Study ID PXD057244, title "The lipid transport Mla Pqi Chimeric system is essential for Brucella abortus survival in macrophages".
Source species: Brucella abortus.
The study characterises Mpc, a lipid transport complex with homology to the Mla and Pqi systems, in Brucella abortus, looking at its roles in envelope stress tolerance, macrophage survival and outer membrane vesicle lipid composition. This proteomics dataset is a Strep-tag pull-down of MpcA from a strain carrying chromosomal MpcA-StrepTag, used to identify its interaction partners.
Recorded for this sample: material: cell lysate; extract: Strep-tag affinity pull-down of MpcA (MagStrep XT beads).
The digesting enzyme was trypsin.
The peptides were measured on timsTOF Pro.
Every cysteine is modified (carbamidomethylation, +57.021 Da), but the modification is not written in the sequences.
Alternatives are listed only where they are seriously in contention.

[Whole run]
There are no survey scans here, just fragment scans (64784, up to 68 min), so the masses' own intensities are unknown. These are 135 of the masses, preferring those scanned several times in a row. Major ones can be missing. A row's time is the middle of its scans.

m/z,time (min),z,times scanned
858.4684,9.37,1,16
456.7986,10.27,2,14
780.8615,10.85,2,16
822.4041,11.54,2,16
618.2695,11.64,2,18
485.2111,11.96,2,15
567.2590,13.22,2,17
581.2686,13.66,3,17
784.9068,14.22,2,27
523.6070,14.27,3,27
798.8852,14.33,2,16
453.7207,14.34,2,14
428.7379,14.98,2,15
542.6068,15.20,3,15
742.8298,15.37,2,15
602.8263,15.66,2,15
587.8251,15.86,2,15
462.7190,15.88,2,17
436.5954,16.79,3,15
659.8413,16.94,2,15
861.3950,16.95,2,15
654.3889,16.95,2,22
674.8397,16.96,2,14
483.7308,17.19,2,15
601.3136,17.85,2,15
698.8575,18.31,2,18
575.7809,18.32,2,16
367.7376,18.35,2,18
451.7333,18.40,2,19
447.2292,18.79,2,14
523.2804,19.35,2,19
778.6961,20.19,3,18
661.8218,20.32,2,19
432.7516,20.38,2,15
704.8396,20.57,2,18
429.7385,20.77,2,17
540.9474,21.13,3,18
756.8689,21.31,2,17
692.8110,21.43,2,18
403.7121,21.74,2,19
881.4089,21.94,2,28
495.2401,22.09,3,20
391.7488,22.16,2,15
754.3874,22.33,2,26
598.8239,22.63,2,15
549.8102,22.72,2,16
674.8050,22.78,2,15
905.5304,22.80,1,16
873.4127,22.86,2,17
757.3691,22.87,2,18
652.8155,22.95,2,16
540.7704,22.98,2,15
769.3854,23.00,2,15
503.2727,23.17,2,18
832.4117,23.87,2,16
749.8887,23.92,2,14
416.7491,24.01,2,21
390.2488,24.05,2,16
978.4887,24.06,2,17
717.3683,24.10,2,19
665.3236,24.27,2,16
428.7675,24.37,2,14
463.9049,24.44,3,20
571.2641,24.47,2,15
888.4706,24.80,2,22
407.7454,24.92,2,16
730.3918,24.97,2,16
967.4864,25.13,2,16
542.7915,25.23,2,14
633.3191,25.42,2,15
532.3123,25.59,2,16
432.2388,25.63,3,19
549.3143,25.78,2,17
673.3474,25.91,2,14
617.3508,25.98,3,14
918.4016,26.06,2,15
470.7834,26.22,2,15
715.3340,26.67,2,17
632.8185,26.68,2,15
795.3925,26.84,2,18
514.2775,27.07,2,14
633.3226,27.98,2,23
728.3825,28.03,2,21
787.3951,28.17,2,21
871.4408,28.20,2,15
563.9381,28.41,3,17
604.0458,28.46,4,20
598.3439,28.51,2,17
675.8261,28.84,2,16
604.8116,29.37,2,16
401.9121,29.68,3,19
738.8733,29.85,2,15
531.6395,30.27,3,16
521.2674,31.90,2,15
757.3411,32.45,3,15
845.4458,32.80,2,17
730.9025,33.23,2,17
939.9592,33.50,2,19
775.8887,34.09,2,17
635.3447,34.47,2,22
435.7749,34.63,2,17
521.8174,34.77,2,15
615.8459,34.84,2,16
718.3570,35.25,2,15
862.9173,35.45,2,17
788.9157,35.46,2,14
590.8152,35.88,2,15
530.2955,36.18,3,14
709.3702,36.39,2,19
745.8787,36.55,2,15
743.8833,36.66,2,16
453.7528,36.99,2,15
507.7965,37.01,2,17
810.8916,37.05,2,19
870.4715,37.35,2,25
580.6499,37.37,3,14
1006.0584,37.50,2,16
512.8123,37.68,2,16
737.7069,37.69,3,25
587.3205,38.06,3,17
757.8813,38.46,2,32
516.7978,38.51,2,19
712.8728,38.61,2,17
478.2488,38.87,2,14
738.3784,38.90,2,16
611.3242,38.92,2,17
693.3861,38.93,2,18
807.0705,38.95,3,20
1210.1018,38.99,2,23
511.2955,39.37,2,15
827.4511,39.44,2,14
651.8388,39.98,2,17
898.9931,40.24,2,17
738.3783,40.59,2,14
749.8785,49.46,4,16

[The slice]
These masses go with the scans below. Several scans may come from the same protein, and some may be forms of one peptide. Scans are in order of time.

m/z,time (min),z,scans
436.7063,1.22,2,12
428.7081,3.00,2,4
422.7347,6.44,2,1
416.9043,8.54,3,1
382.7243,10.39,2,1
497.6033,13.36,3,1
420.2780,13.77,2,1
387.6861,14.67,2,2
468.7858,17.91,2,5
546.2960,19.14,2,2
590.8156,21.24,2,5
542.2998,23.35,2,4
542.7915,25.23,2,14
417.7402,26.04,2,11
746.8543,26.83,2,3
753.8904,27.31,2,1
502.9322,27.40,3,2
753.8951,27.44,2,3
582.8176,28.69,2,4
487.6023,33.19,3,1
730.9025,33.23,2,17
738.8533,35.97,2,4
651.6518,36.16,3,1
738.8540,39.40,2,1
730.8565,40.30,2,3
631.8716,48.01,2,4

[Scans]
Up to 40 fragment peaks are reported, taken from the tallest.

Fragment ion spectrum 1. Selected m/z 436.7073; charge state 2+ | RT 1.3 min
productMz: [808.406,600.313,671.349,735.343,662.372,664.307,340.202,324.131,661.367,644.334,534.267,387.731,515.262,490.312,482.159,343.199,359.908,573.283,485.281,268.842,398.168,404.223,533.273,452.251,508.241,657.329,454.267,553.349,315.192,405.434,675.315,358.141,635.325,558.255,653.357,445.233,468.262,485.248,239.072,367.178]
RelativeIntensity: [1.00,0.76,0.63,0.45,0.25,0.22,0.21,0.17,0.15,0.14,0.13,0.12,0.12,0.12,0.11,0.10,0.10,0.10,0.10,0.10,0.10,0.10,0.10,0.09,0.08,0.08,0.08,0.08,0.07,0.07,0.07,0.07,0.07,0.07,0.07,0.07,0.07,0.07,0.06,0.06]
Potential peptides: {"HADQM(ox)VR": "90%"}
From: Large ribosomal subunit protein uL1 (rplA, Q57CP5)
Peaks accounted for: 664.307 = y5, 735.343 = y6, 324.131 = b3, 485.281 = y4-CH4SO, 600.313 = y5-CH4SO, 671.349 = y6-CH4SO

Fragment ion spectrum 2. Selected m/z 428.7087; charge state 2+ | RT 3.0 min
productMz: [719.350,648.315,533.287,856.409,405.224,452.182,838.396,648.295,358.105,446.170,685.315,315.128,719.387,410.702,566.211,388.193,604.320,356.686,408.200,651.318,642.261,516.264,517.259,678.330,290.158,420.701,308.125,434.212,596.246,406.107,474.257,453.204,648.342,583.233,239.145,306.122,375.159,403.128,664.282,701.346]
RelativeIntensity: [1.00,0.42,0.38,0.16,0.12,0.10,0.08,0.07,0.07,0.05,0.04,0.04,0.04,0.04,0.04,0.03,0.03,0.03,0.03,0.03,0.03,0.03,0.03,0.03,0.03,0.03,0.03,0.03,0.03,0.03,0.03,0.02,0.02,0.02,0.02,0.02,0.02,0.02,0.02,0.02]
Potential peptides: {"HADQMVR": "99%"}
From: Large ribosomal subunit protein uL1 (rplA, Q57CP5)
Peaks accounted for: 405.224 = y3, 533.287 = y4, 648.315 = y5, 719.350 = y6, 452.182 = b4, 583.233 = b5, 516.264 = y4-NH3, 701.346 = y6-H2O, 306.122 = b3-H2O, 566.211 = b5-NH3, 664.282 = b6-H2O, 856.409 = prec, 315.128 = internal ADQ, 446.170 = internal ADQM

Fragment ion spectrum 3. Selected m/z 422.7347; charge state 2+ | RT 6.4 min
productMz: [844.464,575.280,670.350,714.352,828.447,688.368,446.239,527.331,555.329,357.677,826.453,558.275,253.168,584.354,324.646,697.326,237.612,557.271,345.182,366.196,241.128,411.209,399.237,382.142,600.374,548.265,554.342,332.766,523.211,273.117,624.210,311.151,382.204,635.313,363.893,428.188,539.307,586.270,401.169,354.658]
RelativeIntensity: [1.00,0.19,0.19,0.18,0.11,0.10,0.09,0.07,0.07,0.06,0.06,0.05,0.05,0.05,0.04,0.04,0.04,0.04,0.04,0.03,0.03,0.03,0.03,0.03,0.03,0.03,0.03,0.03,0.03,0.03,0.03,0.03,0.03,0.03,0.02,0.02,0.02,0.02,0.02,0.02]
Potential peptides: {"IREGVDR": "95%"}
From: Large ribosomal subunit protein uL1 (rplA, Q57CP5)
Peaks accounted for: 446.239 = y4, 575.280 = y5, 366.196 = y6²⁺, 399.237 = b3, 555.329 = b5, 670.350 = b6, 273.117 = y2-NH3, 557.271 = y5-H2O, 714.352 = y6-NH3, 253.168 = b2-NH3, 527.331 = a5, 844.464 = prec, 401.169 = internal EGVD

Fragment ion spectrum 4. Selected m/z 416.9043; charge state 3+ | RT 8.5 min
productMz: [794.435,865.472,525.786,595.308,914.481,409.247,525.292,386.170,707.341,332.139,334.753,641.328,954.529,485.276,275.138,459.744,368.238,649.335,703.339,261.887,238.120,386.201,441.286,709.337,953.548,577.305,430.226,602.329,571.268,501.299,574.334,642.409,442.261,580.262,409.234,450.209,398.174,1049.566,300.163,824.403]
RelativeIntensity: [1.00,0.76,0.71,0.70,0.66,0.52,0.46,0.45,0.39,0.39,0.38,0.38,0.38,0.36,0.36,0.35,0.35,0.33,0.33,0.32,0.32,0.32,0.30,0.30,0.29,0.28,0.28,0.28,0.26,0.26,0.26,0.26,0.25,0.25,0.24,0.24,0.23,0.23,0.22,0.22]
Potential peptides: {"AKPSAAKGEYVK": "90%"}
From: Large ribosomal subunit protein uL1 (rplA, Q57CP5)
Peaks accounted for: 409.247 = y3, 595.308 = y5, 794.435 = y7, 865.472 = y8, 1049.566 = y10, 525.292 = y10²⁺, 577.305 = y5-H2O, 386.201 = internal AKGE

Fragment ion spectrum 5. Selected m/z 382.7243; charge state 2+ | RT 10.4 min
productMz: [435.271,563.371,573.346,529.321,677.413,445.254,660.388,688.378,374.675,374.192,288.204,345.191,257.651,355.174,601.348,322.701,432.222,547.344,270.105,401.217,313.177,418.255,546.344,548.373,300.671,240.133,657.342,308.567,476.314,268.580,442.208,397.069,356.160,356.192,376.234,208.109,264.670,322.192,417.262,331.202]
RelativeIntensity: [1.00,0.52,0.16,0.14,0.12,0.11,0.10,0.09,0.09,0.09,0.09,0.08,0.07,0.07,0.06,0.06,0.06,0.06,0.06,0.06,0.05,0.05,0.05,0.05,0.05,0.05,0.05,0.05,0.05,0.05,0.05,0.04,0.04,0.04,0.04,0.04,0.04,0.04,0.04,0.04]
Potential peptides: no reliable match

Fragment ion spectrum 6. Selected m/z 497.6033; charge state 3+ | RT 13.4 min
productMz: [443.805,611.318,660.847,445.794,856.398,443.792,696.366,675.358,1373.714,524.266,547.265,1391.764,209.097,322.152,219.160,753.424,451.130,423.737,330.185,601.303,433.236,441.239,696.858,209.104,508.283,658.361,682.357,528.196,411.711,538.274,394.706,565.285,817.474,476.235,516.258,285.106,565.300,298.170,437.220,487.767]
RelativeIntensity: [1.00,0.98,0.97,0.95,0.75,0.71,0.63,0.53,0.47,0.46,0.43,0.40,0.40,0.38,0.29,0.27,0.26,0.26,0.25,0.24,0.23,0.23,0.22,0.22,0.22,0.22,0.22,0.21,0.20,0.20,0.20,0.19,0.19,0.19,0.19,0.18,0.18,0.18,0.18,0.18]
Potential peptides: {"VAVFARGDKAEEAK": "90%"}
From: Large ribosomal subunit protein uL1 (rplA, Q57CP5)
Peaks accounted for: 476.235 = y4, 547.265 = y5, 675.358 = y6, 611.318 = y11²⁺, 660.847 = y12²⁺, 696.366 = y13²⁺, 508.283 = b10²⁺, 1373.714 = y13-H2O

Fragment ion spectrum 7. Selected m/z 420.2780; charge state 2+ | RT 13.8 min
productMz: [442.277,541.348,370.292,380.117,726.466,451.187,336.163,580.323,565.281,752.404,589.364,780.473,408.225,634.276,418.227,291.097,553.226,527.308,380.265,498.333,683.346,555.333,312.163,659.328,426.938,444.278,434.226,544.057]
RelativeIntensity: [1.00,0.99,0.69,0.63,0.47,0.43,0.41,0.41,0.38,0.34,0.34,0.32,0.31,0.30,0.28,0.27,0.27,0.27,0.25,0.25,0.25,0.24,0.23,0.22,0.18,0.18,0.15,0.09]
Potential peptides: {"LGKVLGPR": "90%"}
From: Large ribosomal subunit protein uL1 (rplA, Q57CP5)
Peaks accounted for: 442.277 = y4, 541.348 = y5, 726.466 = y7, 312.163 = y3-NH3, 380.265 = b4-H2O

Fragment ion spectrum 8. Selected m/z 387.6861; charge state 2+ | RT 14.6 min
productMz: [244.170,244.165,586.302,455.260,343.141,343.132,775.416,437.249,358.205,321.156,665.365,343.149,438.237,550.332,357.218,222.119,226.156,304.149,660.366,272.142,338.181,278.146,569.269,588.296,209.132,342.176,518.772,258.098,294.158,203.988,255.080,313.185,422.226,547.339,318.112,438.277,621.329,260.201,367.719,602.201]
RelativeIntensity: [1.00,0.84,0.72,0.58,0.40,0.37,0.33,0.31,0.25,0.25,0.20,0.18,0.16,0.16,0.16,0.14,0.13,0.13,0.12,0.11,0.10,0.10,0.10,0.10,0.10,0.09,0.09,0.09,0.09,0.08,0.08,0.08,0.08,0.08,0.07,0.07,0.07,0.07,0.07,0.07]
Potential peptides: {"GMMPNPK": "98%"}
From: Large ribosomal subunit protein uL1 (rplA, Q57CP5)
Peaks accounted for: 244.165 = y2, 358.205 = y3, 455.260 = y4, 586.302 = y5, 226.156 = y2-H2O, 437.249 = y4-H2O, 438.237 = y4-NH3, 569.269 = y5-NH3, 343.141 = internal MPN

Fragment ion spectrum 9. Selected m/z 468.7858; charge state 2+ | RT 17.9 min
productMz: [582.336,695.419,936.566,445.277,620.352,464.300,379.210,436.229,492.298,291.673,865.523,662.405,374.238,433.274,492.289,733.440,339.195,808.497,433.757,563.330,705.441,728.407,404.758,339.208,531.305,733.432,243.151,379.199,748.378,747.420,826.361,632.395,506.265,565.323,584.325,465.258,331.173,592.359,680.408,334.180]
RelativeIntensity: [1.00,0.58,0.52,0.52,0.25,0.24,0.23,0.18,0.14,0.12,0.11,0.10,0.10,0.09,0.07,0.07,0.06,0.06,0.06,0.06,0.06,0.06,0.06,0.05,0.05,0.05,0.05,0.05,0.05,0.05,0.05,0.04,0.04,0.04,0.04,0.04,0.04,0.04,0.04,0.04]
Potential peptides: {"AGIIHAGIGK": "99%"}
From: Large ribosomal subunit protein uL1 (rplA, Q57CP5)
Peaks accounted for: 374.238 = y4, 445.277 = y5, 582.336 = y6, 291.673 = y6²⁺, 695.419 = y7, 808.497 = y8, 404.758 = y8²⁺, 865.523 = y9, 433.274 = y9²⁺, 492.289 = b5, 563.330 = b6, 620.352 = b7, 733.432 = b8, 464.300 = a5, 592.359 = a7, 705.441 = a8, 936.566 = prec, 379.210 = internal IHAG

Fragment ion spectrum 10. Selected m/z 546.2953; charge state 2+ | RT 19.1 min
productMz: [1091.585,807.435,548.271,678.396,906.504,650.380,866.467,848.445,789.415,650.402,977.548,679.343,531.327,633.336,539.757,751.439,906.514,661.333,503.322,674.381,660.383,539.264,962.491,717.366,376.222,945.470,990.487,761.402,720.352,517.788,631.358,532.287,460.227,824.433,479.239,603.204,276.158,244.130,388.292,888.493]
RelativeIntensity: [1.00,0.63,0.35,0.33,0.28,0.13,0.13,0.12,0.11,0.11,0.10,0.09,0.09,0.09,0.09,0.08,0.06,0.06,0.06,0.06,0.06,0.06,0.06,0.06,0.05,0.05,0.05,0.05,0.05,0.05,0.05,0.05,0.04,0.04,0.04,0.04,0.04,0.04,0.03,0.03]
Potential peptides: {"GGAVEFRVEK": "99%"}
From: Large ribosomal subunit protein uL1 (rplA, Q57CP5)
Peaks accounted for: 276.158 = y2, 531.327 = y4, 678.396 = y5, 807.435 = y6, 906.504 = y7, 977.548 = y8, 517.788 = y9²⁺, 717.366 = b7, 945.470 = b9, 660.383 = y5-H2O, 789.415 = y6-H2O, 888.493 = y7-H2O, 1091.585 = prec, 532.287 = internal VEFR

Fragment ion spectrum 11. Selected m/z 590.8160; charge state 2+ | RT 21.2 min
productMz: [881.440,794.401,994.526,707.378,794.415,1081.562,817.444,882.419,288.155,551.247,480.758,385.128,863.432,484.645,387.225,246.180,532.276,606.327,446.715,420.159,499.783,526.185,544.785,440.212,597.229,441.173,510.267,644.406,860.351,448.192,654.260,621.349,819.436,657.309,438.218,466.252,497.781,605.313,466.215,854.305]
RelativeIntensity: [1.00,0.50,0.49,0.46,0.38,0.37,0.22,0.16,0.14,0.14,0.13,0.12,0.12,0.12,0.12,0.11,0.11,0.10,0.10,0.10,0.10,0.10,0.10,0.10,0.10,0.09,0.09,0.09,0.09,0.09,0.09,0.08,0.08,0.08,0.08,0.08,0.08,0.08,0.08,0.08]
Potential peptides: {"VSISSTM(ox)GVGVK": "99%"}
From: Large ribosomal subunit protein uL1 (rplA, Q57CP5)
Peaks accounted for: 246.180 = y2, 606.327 = y6, 707.378 = y7, 794.401 = y8, 881.440 = y9, 994.526 = y10, 1081.562 = y11, 387.225 = b4, 817.444 = y9-CH4SO, 863.432 = y9-H2O, 532.276 = y11-H2O²⁺, 288.155 = internal SIS

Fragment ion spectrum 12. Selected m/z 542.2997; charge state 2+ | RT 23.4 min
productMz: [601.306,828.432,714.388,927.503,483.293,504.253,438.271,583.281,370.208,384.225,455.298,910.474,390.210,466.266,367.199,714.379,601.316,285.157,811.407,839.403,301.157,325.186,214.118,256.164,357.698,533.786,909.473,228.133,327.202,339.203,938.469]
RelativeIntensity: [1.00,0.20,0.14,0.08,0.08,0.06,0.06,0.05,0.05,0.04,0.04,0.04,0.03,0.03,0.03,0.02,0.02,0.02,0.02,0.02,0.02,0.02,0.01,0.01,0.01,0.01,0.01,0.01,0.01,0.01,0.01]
Potential peptides: {"GVVNLPNGTGR": "99%"}
From: Large ribosomal subunit protein uL1 (rplA, Q57CP5)
Peaks accounted for: 390.210 = y4, 504.253 = y5, 601.306 = y6, 301.157 = y6²⁺, 714.388 = y7, 357.698 = y7²⁺, 828.432 = y8, 927.503 = y9, 256.164 = b3, 370.208 = b4, 483.293 = b5, 909.473 = b10, 811.407 = y8-NH3, 910.474 = y9-NH3, 466.266 = b5-NH3, 455.298 = a5, 533.786 = prec-NH3²⁺, 214.118 = internal VN, 228.133 = internal NL, 325.186 = internal NLP, 327.202 = internal VNL

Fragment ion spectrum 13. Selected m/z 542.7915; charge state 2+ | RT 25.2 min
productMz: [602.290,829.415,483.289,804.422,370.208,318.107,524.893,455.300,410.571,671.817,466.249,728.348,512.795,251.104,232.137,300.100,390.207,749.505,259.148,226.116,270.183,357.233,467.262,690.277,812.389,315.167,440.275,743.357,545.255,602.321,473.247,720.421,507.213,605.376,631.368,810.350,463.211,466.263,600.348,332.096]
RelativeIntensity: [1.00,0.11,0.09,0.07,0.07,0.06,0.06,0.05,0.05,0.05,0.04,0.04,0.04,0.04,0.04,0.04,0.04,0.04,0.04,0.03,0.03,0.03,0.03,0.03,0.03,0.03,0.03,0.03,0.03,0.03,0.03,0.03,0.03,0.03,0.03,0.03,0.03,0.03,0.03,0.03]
Against scan 12, this peptide measures about 0.98 Da heavier. Recurring here: that scan's b4, b5 and y4. Moved by the same mass: that scan's y6 to 602.290, y8 to 829.415.
Potential peptides: {"GVVNLPN(deam)GTGR": "95%"}
From: Large ribosomal subunit protein uL1 (rplA, Q57CP5)
Peaks accounted for: 232.137 = y2, 390.207 = y4, 602.290 = y6, 829.415 = y8, 370.208 = b4, 483.289 = b5, 812.389 = y8-NH3, 466.263 = b5-NH3

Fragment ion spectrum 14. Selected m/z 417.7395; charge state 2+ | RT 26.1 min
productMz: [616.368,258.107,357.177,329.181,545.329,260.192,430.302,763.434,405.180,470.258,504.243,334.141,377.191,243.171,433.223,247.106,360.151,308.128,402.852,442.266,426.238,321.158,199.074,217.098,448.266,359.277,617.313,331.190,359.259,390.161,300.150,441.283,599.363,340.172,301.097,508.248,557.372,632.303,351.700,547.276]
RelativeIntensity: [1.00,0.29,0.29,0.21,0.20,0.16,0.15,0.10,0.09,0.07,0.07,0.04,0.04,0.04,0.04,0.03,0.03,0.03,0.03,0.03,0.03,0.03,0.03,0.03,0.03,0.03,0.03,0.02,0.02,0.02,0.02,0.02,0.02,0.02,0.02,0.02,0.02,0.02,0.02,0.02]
Potential peptides: {"AFADAVIK": "99%"}
From: Large ribosomal subunit protein uL1 (rplA, Q57CP5)
Peaks accounted for: 260.192 = y2, 359.259 = y3, 430.302 = y4, 545.329 = y5, 616.368 = y6, 763.434 = y7, 405.180 = b4, 243.171 = y2-NH3, 258.107 = internal ADA, 334.141 = internal FAD, 357.177 = internal ADAV

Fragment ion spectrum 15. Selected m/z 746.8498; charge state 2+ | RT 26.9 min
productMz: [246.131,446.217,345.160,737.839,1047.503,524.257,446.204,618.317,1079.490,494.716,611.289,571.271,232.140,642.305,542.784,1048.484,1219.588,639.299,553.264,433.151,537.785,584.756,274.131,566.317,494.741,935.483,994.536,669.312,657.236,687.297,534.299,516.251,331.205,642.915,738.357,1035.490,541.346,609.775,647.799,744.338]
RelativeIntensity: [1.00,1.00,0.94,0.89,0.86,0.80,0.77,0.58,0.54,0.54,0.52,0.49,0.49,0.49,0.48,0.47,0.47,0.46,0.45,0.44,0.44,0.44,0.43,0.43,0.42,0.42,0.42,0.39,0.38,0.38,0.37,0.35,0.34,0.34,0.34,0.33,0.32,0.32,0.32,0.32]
Potential peptides: {"CIATPDM(ox)M(ox)PLVGR": "99%"}
From: Large ribosomal subunit protein uL1 (rplA, Q57CP5)
Peaks accounted for: 232.140 = y2, 331.205 = y3, 541.346 = y5, 1047.503 = y9, 524.257 = y9²⁺, 1219.588 = y11, 345.160 = b3, 446.204 = b4, 246.131 = a2, 737.839 = prec-H2O²⁺

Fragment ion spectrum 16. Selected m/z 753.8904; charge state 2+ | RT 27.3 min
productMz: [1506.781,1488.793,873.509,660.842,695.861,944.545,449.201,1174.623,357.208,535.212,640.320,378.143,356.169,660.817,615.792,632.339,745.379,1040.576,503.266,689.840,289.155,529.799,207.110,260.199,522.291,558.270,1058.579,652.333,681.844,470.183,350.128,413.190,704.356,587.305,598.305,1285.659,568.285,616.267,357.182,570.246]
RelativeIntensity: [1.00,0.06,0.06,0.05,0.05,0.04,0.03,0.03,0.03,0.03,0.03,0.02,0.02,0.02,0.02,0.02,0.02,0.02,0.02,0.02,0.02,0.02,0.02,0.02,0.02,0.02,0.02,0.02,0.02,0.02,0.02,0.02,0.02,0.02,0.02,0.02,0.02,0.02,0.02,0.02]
Potential peptides: {"VSFDNAKLEENIK": "99%"}
From: Large ribosomal subunit protein uL1 (rplA, Q57CP5)
Peaks accounted for: 260.199 = y2, 873.509 = y7, 944.545 = y8, 1058.579 = y9, 529.799 = y9²⁺, 587.305 = y10²⁺, 660.842 = y11²⁺, 704.356 = y12²⁺, 449.201 = b4, 357.208 = y3-NH3, 1040.576 = y9-H2O, 652.333 = y11-NH3²⁺, 616.267 = b6-H2O, 558.270 = b10-H2O²⁺, 615.792 = b11-NH3²⁺, 745.379 = prec-NH3²⁺, 1506.781 = prec

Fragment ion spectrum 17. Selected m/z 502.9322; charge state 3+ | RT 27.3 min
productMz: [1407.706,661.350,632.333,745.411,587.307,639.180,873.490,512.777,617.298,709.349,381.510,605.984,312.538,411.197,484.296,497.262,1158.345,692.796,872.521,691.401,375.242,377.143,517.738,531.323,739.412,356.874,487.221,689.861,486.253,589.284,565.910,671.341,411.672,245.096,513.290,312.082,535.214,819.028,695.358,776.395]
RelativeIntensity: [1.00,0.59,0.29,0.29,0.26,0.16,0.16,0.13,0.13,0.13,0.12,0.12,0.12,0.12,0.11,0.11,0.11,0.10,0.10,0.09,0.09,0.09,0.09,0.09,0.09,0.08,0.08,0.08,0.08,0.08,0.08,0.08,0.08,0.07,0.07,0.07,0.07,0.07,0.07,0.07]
Potential peptides: {"VSFDNAKLEENIK": "90%"}
From: Large ribosomal subunit protein uL1 (rplA, Q57CP5)
Peaks accounted for: 632.333 = y5, 745.411 = y6, 873.490 = y7, 587.307 = y10²⁺, 1407.706 = y12, 486.253 = y4-NH3, 695.358 = y12-H2O²⁺, 497.262 = prec-NH3³⁺, 377.143 = internal FDN

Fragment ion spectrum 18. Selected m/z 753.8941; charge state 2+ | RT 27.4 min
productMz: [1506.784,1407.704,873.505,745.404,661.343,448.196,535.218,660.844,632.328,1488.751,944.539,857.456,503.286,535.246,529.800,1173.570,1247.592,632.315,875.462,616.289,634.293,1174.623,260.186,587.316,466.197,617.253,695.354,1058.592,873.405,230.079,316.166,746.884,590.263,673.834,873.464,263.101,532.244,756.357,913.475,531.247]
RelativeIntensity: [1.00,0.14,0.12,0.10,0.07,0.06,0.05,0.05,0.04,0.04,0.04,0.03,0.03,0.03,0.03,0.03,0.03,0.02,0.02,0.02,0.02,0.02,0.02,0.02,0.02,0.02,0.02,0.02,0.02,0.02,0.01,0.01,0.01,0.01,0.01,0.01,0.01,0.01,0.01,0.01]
Same neutral mass as scan 17, at another charge and at about the same time. Recurring here: that scan's y5, y6, y7, y10²⁺ and y12.
Potential peptides: {"VSFDNAKLEENIK": "99%"}
From: Large ribosomal subunit protein uL1 (rplA, Q57CP5)
Peaks accounted for: 503.286 = y4, 632.328 = y5, 745.404 = y6, 873.505 = y7, 944.539 = y8, 1058.592 = y9, 529.800 = y9²⁺, 587.316 = y10²⁺, 660.844 = y11²⁺, 1407.704 = y12, 634.293 = b6, 875.462 = b8, 1247.592 = b11, 695.354 = y12-H2O²⁺, 316.166 = b3-H2O, 617.253 = b6-NH3, 857.456 = b8-H2O, 1506.784 = prec, 661.343 = y11²⁺ iso1

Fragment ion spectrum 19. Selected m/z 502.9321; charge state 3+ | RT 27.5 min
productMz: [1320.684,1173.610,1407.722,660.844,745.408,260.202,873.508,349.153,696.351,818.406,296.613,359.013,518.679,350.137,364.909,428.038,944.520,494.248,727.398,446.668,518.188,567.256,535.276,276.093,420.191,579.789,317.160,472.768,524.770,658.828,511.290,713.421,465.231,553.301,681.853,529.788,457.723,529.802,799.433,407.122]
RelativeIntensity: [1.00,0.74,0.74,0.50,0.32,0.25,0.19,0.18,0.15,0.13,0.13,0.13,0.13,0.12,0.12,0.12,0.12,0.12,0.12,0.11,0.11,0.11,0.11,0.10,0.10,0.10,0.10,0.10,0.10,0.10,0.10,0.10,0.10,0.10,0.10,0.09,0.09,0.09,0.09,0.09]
Same precursor as scan 17 and at about the same time. The peaks in common include that scan's y6, y7 and y12.
Potential peptides: {"VSFDNAKLEENIK": "99%"}
From: Large ribosomal subunit protein uL1 (rplA, Q57CP5)
Peaks accounted for: 260.202 = y2, 745.408 = y6, 873.508 = y7, 472.768 = y8²⁺, 529.802 = y9²⁺, 1173.610 = y10, 1320.684 = y11, 660.844 = y11²⁺, 1407.722 = y12, 727.398 = y6-H2O, 494.248 = b9-NH3²⁺, 350.137 = internal SFD

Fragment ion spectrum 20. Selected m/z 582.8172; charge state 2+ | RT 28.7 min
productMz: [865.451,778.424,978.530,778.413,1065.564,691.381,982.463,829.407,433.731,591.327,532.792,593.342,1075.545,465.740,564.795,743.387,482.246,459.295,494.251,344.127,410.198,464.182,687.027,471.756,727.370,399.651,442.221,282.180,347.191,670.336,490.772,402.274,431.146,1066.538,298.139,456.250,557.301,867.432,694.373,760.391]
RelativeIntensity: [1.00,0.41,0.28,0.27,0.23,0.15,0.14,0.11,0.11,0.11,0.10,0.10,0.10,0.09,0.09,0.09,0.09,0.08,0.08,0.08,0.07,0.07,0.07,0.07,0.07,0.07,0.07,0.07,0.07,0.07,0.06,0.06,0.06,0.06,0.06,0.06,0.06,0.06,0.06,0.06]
Relative to scan 11, this peptide measures about 16.00 Da lighter. Moved by the same mass: scan 11's y7 to 691.381, y8 to 778.413, y9 to 865.451, y10 to 978.530, y11 to 1065.564.
Potential peptides: {"VSISSTMGVGVK": "99%"}
From: Large ribosomal subunit protein uL1 (rplA, Q57CP5)
Peaks accounted for: 402.274 = y4, 459.295 = y5, 691.381 = y7, 778.413 = y8, 865.451 = y9, 978.530 = y10, 1065.564 = y11, 760.391 = y8-H2O, 282.180 = b3-H2O, 456.250 = b5-H2O, 557.301 = b6-H2O

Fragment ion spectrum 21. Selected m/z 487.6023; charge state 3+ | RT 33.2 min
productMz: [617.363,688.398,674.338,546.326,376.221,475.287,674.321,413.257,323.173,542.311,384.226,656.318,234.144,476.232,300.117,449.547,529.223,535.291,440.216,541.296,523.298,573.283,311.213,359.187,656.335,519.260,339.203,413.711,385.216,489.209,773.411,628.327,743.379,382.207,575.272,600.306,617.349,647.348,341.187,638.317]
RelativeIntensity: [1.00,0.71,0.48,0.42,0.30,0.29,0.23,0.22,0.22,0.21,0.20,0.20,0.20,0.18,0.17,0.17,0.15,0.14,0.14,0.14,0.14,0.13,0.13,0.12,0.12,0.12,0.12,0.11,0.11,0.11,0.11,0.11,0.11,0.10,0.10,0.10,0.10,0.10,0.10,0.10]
Potential peptides: {"VGTVTTDVAAAVAASK": "90%"}
From: Large ribosomal subunit protein uL1 (rplA, Q57CP5)
Peaks accounted for: 234.144 = y2, 376.221 = y4, 475.287 = y5, 546.326 = y6, 617.363 = y7, 688.398 = y8, 674.338 = b7, 773.411 = b8, 359.187 = y4-NH3, 339.203 = b4-H2O, 541.296 = b6-H2O, 656.318 = b7-H2O

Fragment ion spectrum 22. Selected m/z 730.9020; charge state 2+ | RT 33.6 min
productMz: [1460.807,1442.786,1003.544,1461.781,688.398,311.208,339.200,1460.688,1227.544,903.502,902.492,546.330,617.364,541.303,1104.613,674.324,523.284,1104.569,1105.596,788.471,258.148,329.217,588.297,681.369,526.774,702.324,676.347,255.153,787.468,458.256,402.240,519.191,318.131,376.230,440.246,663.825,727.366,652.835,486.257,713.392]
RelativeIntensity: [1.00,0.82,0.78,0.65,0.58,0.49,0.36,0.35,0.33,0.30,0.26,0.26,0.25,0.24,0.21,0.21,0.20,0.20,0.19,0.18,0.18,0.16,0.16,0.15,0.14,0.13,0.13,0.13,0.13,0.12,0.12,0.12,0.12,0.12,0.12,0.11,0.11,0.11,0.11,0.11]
Same neutral mass as scan 21, in a different charge state and at about the same time. The peaks in common include scan 21's b7, y6, y7 and y8.
Potential peptides: {"VGTVTTDVAAAVAASK": "99%"}
From: Large ribosomal subunit protein uL1 (rplA, Q57CP5)
Peaks accounted for: 546.330 = y6, 617.364 = y7, 688.398 = y8, 787.468 = y9, 902.492 = y10, 1003.544 = y11, 1104.569 = y12, 681.369 = y15²⁺, 258.148 = b3, 458.256 = b5, 674.324 = b7, 339.200 = b4-H2O, 440.246 = b5-H2O, 541.303 = b6-H2O, 318.131 = internal TTD, 903.502 = y10 iso1

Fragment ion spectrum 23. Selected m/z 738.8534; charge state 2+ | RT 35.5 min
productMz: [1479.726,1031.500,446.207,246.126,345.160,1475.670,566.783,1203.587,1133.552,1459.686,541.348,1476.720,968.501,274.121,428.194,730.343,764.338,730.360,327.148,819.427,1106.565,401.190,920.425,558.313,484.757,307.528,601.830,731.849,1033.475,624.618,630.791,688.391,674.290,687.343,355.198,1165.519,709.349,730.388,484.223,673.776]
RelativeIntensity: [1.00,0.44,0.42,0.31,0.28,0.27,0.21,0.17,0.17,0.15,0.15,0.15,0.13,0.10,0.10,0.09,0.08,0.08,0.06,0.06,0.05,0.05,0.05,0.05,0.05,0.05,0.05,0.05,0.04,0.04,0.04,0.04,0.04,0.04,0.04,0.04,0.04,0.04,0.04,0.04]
Against scan 15, this peptide measures about 15.99 Da lighter. The peaks in common include that scan's b3, b4 and y5. Shifted by that mass: scan 15's y9 to 1031.500, y11 to 1203.587.
Potential peptides: {"CIATPDMM(ox)PLVGR": "90%", "CIATPDM(ox)MPLVGR": "5%"}
The fragments leave the site open.
From: Large ribosomal subunit protein uL1 (rplA, Q57CP5)
Peaks accounted for, assuming the first: 541.348 = y5, 688.391 = y6, 819.427 = y7, 1031.500 = y9, 566.783 = y10²⁺, 1203.587 = y11, 274.121 = b2, 345.160 = b3, 446.207 = b4, 327.148 = b3-H2O, 428.194 = b4-H2O, 246.126 = a2, 730.343 = prec-NH3²⁺

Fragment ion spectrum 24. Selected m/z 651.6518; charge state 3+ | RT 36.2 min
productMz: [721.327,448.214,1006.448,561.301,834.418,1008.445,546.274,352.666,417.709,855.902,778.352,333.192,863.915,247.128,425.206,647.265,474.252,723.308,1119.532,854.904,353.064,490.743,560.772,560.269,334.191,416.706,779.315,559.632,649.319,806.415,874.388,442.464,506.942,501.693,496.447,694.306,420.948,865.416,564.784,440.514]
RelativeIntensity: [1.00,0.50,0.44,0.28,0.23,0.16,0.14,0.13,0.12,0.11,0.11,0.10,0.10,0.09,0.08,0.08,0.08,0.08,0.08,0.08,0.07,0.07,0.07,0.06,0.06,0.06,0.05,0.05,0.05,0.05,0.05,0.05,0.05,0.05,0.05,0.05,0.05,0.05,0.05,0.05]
Potential peptides: none found

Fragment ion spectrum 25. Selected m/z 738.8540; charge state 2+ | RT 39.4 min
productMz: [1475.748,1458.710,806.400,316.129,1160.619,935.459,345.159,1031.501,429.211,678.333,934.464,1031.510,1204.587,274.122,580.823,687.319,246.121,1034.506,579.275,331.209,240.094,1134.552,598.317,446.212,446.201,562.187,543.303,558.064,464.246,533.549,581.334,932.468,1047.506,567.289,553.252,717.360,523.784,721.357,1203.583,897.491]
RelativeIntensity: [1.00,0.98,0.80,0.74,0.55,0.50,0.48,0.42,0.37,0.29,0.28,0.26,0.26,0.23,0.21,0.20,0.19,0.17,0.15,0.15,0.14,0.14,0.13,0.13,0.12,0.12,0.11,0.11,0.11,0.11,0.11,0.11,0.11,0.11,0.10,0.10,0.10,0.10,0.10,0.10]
The same precursor as scan 23, but 4 min later. Shared peaks include scan 23's b2, b3, b4, y9 and y11.
Potential peptides: {"CIATPDMM(ox)PLVGR": "50%", "CIATPDM(ox)MPLVGR": "40%"}
The fragments leave the site open.
From: Large ribosomal subunit protein uL1 (rplA, Q57CP5)
Peaks accounted for, assuming the first: 331.209 = y3, 1031.501 = y9, 1203.583 = y11, 274.122 = b2, 345.159 = b3, 446.212 = b4
Probable second peptide in the scan: WELLQQVDTSTR/2 at m/z 738.37, with 316.129 = b2, 429.211 = b3, 464.246 = y4, 579.275 = y5, 806.400 = y7, 934.464 = y8, 1160.619 = y10

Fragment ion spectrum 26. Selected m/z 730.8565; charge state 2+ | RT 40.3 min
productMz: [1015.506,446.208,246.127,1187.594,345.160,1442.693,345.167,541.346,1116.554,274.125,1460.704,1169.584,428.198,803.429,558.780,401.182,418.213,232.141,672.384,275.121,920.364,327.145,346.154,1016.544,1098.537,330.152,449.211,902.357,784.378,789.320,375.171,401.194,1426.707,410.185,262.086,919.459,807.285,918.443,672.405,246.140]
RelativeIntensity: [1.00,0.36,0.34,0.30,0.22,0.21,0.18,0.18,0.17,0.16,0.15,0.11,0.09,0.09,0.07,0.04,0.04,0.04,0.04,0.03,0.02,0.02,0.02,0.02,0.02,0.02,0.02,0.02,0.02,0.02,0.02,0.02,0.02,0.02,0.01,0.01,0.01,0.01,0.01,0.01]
Relative to scan 23, this peptide measures about 15.99 Da lighter. Shared peaks include that scan's b2, b3, b4 and y5. Shifted by that mass, divided by the ion's charge: scan 23's y6 to 672.384, y7 to 803.429, y9 to 1015.506, y10²⁺ to 558.780, y11 to 1187.594.
Potential peptides: {"CIATPDMMPLVGR": "99%"}
From: Large ribosomal subunit protein uL1 (rplA, Q57CP5)
Peaks accounted for: 232.141 = y2, 541.346 = y5, 672.384 = y6, 803.429 = y7, 918.443 = y8, 1015.506 = y9, 1116.554 = y10, 558.780 = y10²⁺, 1187.594 = y11, 274.125 = b2, 345.160 = b3, 446.208 = b4, 789.320 = b7, 920.364 = b8, 1098.537 = y10-H2O, 1169.584 = y11-H2O, 327.145 = b3-H2O, 428.198 = b4-H2O, 902.357 = b8-H2O, 246.127 = a2, 418.213 = a4, 1460.704 = prec

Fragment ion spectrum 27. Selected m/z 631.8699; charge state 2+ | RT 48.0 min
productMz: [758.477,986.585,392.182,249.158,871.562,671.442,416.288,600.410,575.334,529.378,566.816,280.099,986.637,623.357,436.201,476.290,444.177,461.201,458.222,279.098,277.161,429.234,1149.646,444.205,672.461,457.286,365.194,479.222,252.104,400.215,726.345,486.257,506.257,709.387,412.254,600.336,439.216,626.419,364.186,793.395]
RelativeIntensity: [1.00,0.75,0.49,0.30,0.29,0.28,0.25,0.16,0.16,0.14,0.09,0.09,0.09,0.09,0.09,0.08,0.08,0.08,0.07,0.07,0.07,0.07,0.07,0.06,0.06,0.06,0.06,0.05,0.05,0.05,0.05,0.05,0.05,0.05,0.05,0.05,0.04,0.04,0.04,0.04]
Potential peptides: {"LYDLSAAIGLVK": "99%"}
From: Large ribosomal subunit protein uL1 (rplA, Q57CP5)
Peaks accounted for: 416.288 = y4, 529.378 = y5, 600.410 = y6, 671.442 = y7, 758.477 = y8, 871.562 = y9, 986.585 = y10, 1149.646 = y11, 575.334 = y11²⁺, 392.182 = b3, 566.816 = y11-NH3²⁺, 249.158 = a2, 364.186 = a3, 623.357 = prec-NH3²⁺, 279.098 = internal YD

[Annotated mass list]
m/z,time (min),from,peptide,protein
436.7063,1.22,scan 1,HADQM(ox)VR,rplA
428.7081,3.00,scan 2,HADQMVR,rplA
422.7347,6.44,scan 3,IREGVDR,rplA
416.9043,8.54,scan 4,AKPSAAKGEYVK,rplA
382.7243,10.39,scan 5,not assigned,-
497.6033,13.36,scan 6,VAVFARGDKAEEAK,rplA
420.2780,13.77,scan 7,LGKVLGPR,rplA
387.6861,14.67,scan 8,GMMPNPK,rplA
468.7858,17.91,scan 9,AGIIHAGIGK,rplA
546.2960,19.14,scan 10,GGAVEFRVEK,rplA
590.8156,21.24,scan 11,VSISSTM(ox)GVGVK,rplA
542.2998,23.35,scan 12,GVVNLPNGTGR,rplA
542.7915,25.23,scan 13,GVVNLPN(deam)GTGR,rplA
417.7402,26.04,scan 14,AFADAVIK,rplA
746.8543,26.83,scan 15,CIATPDM(ox)M(ox)PLVGR,rplA
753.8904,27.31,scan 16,VSFDNAKLEENIK,rplA
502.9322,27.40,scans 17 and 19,VSFDNAKLEENIK,rplA
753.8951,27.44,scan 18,VSFDNAKLEENIK,rplA
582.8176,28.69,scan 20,VSISSTMGVGVK,rplA
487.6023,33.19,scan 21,VGTVTTDVAAAVAASK,rplA
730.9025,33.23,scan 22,VGTVTTDVAAAVAASK,rplA
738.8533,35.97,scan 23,CIATPDMM(ox)PLVGR (site uncertain),rplA
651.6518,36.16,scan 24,not assigned,-
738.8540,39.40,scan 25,CIATPDMM(ox)PLVGR (site uncertain),rplA
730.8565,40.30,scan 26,CIATPDMMPLVGR,rplA
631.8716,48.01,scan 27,LYDLSAAIGLVK,rplA

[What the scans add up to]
- Scans 1, 2, 3, 4, 6, 7, 8, 9, 10, 11, 12, 13, 14, 15, 16, 17, 18, 19, 20, 21, 22, 23, 25, 26 and 27: 15 peptides of Large ribosomal subunit protein uL1 (rplA, Q57CP5). These scans cover residues 11-17, 20-31, 54-71, 75-88, 114-210 and 212-223 of its 233 residues.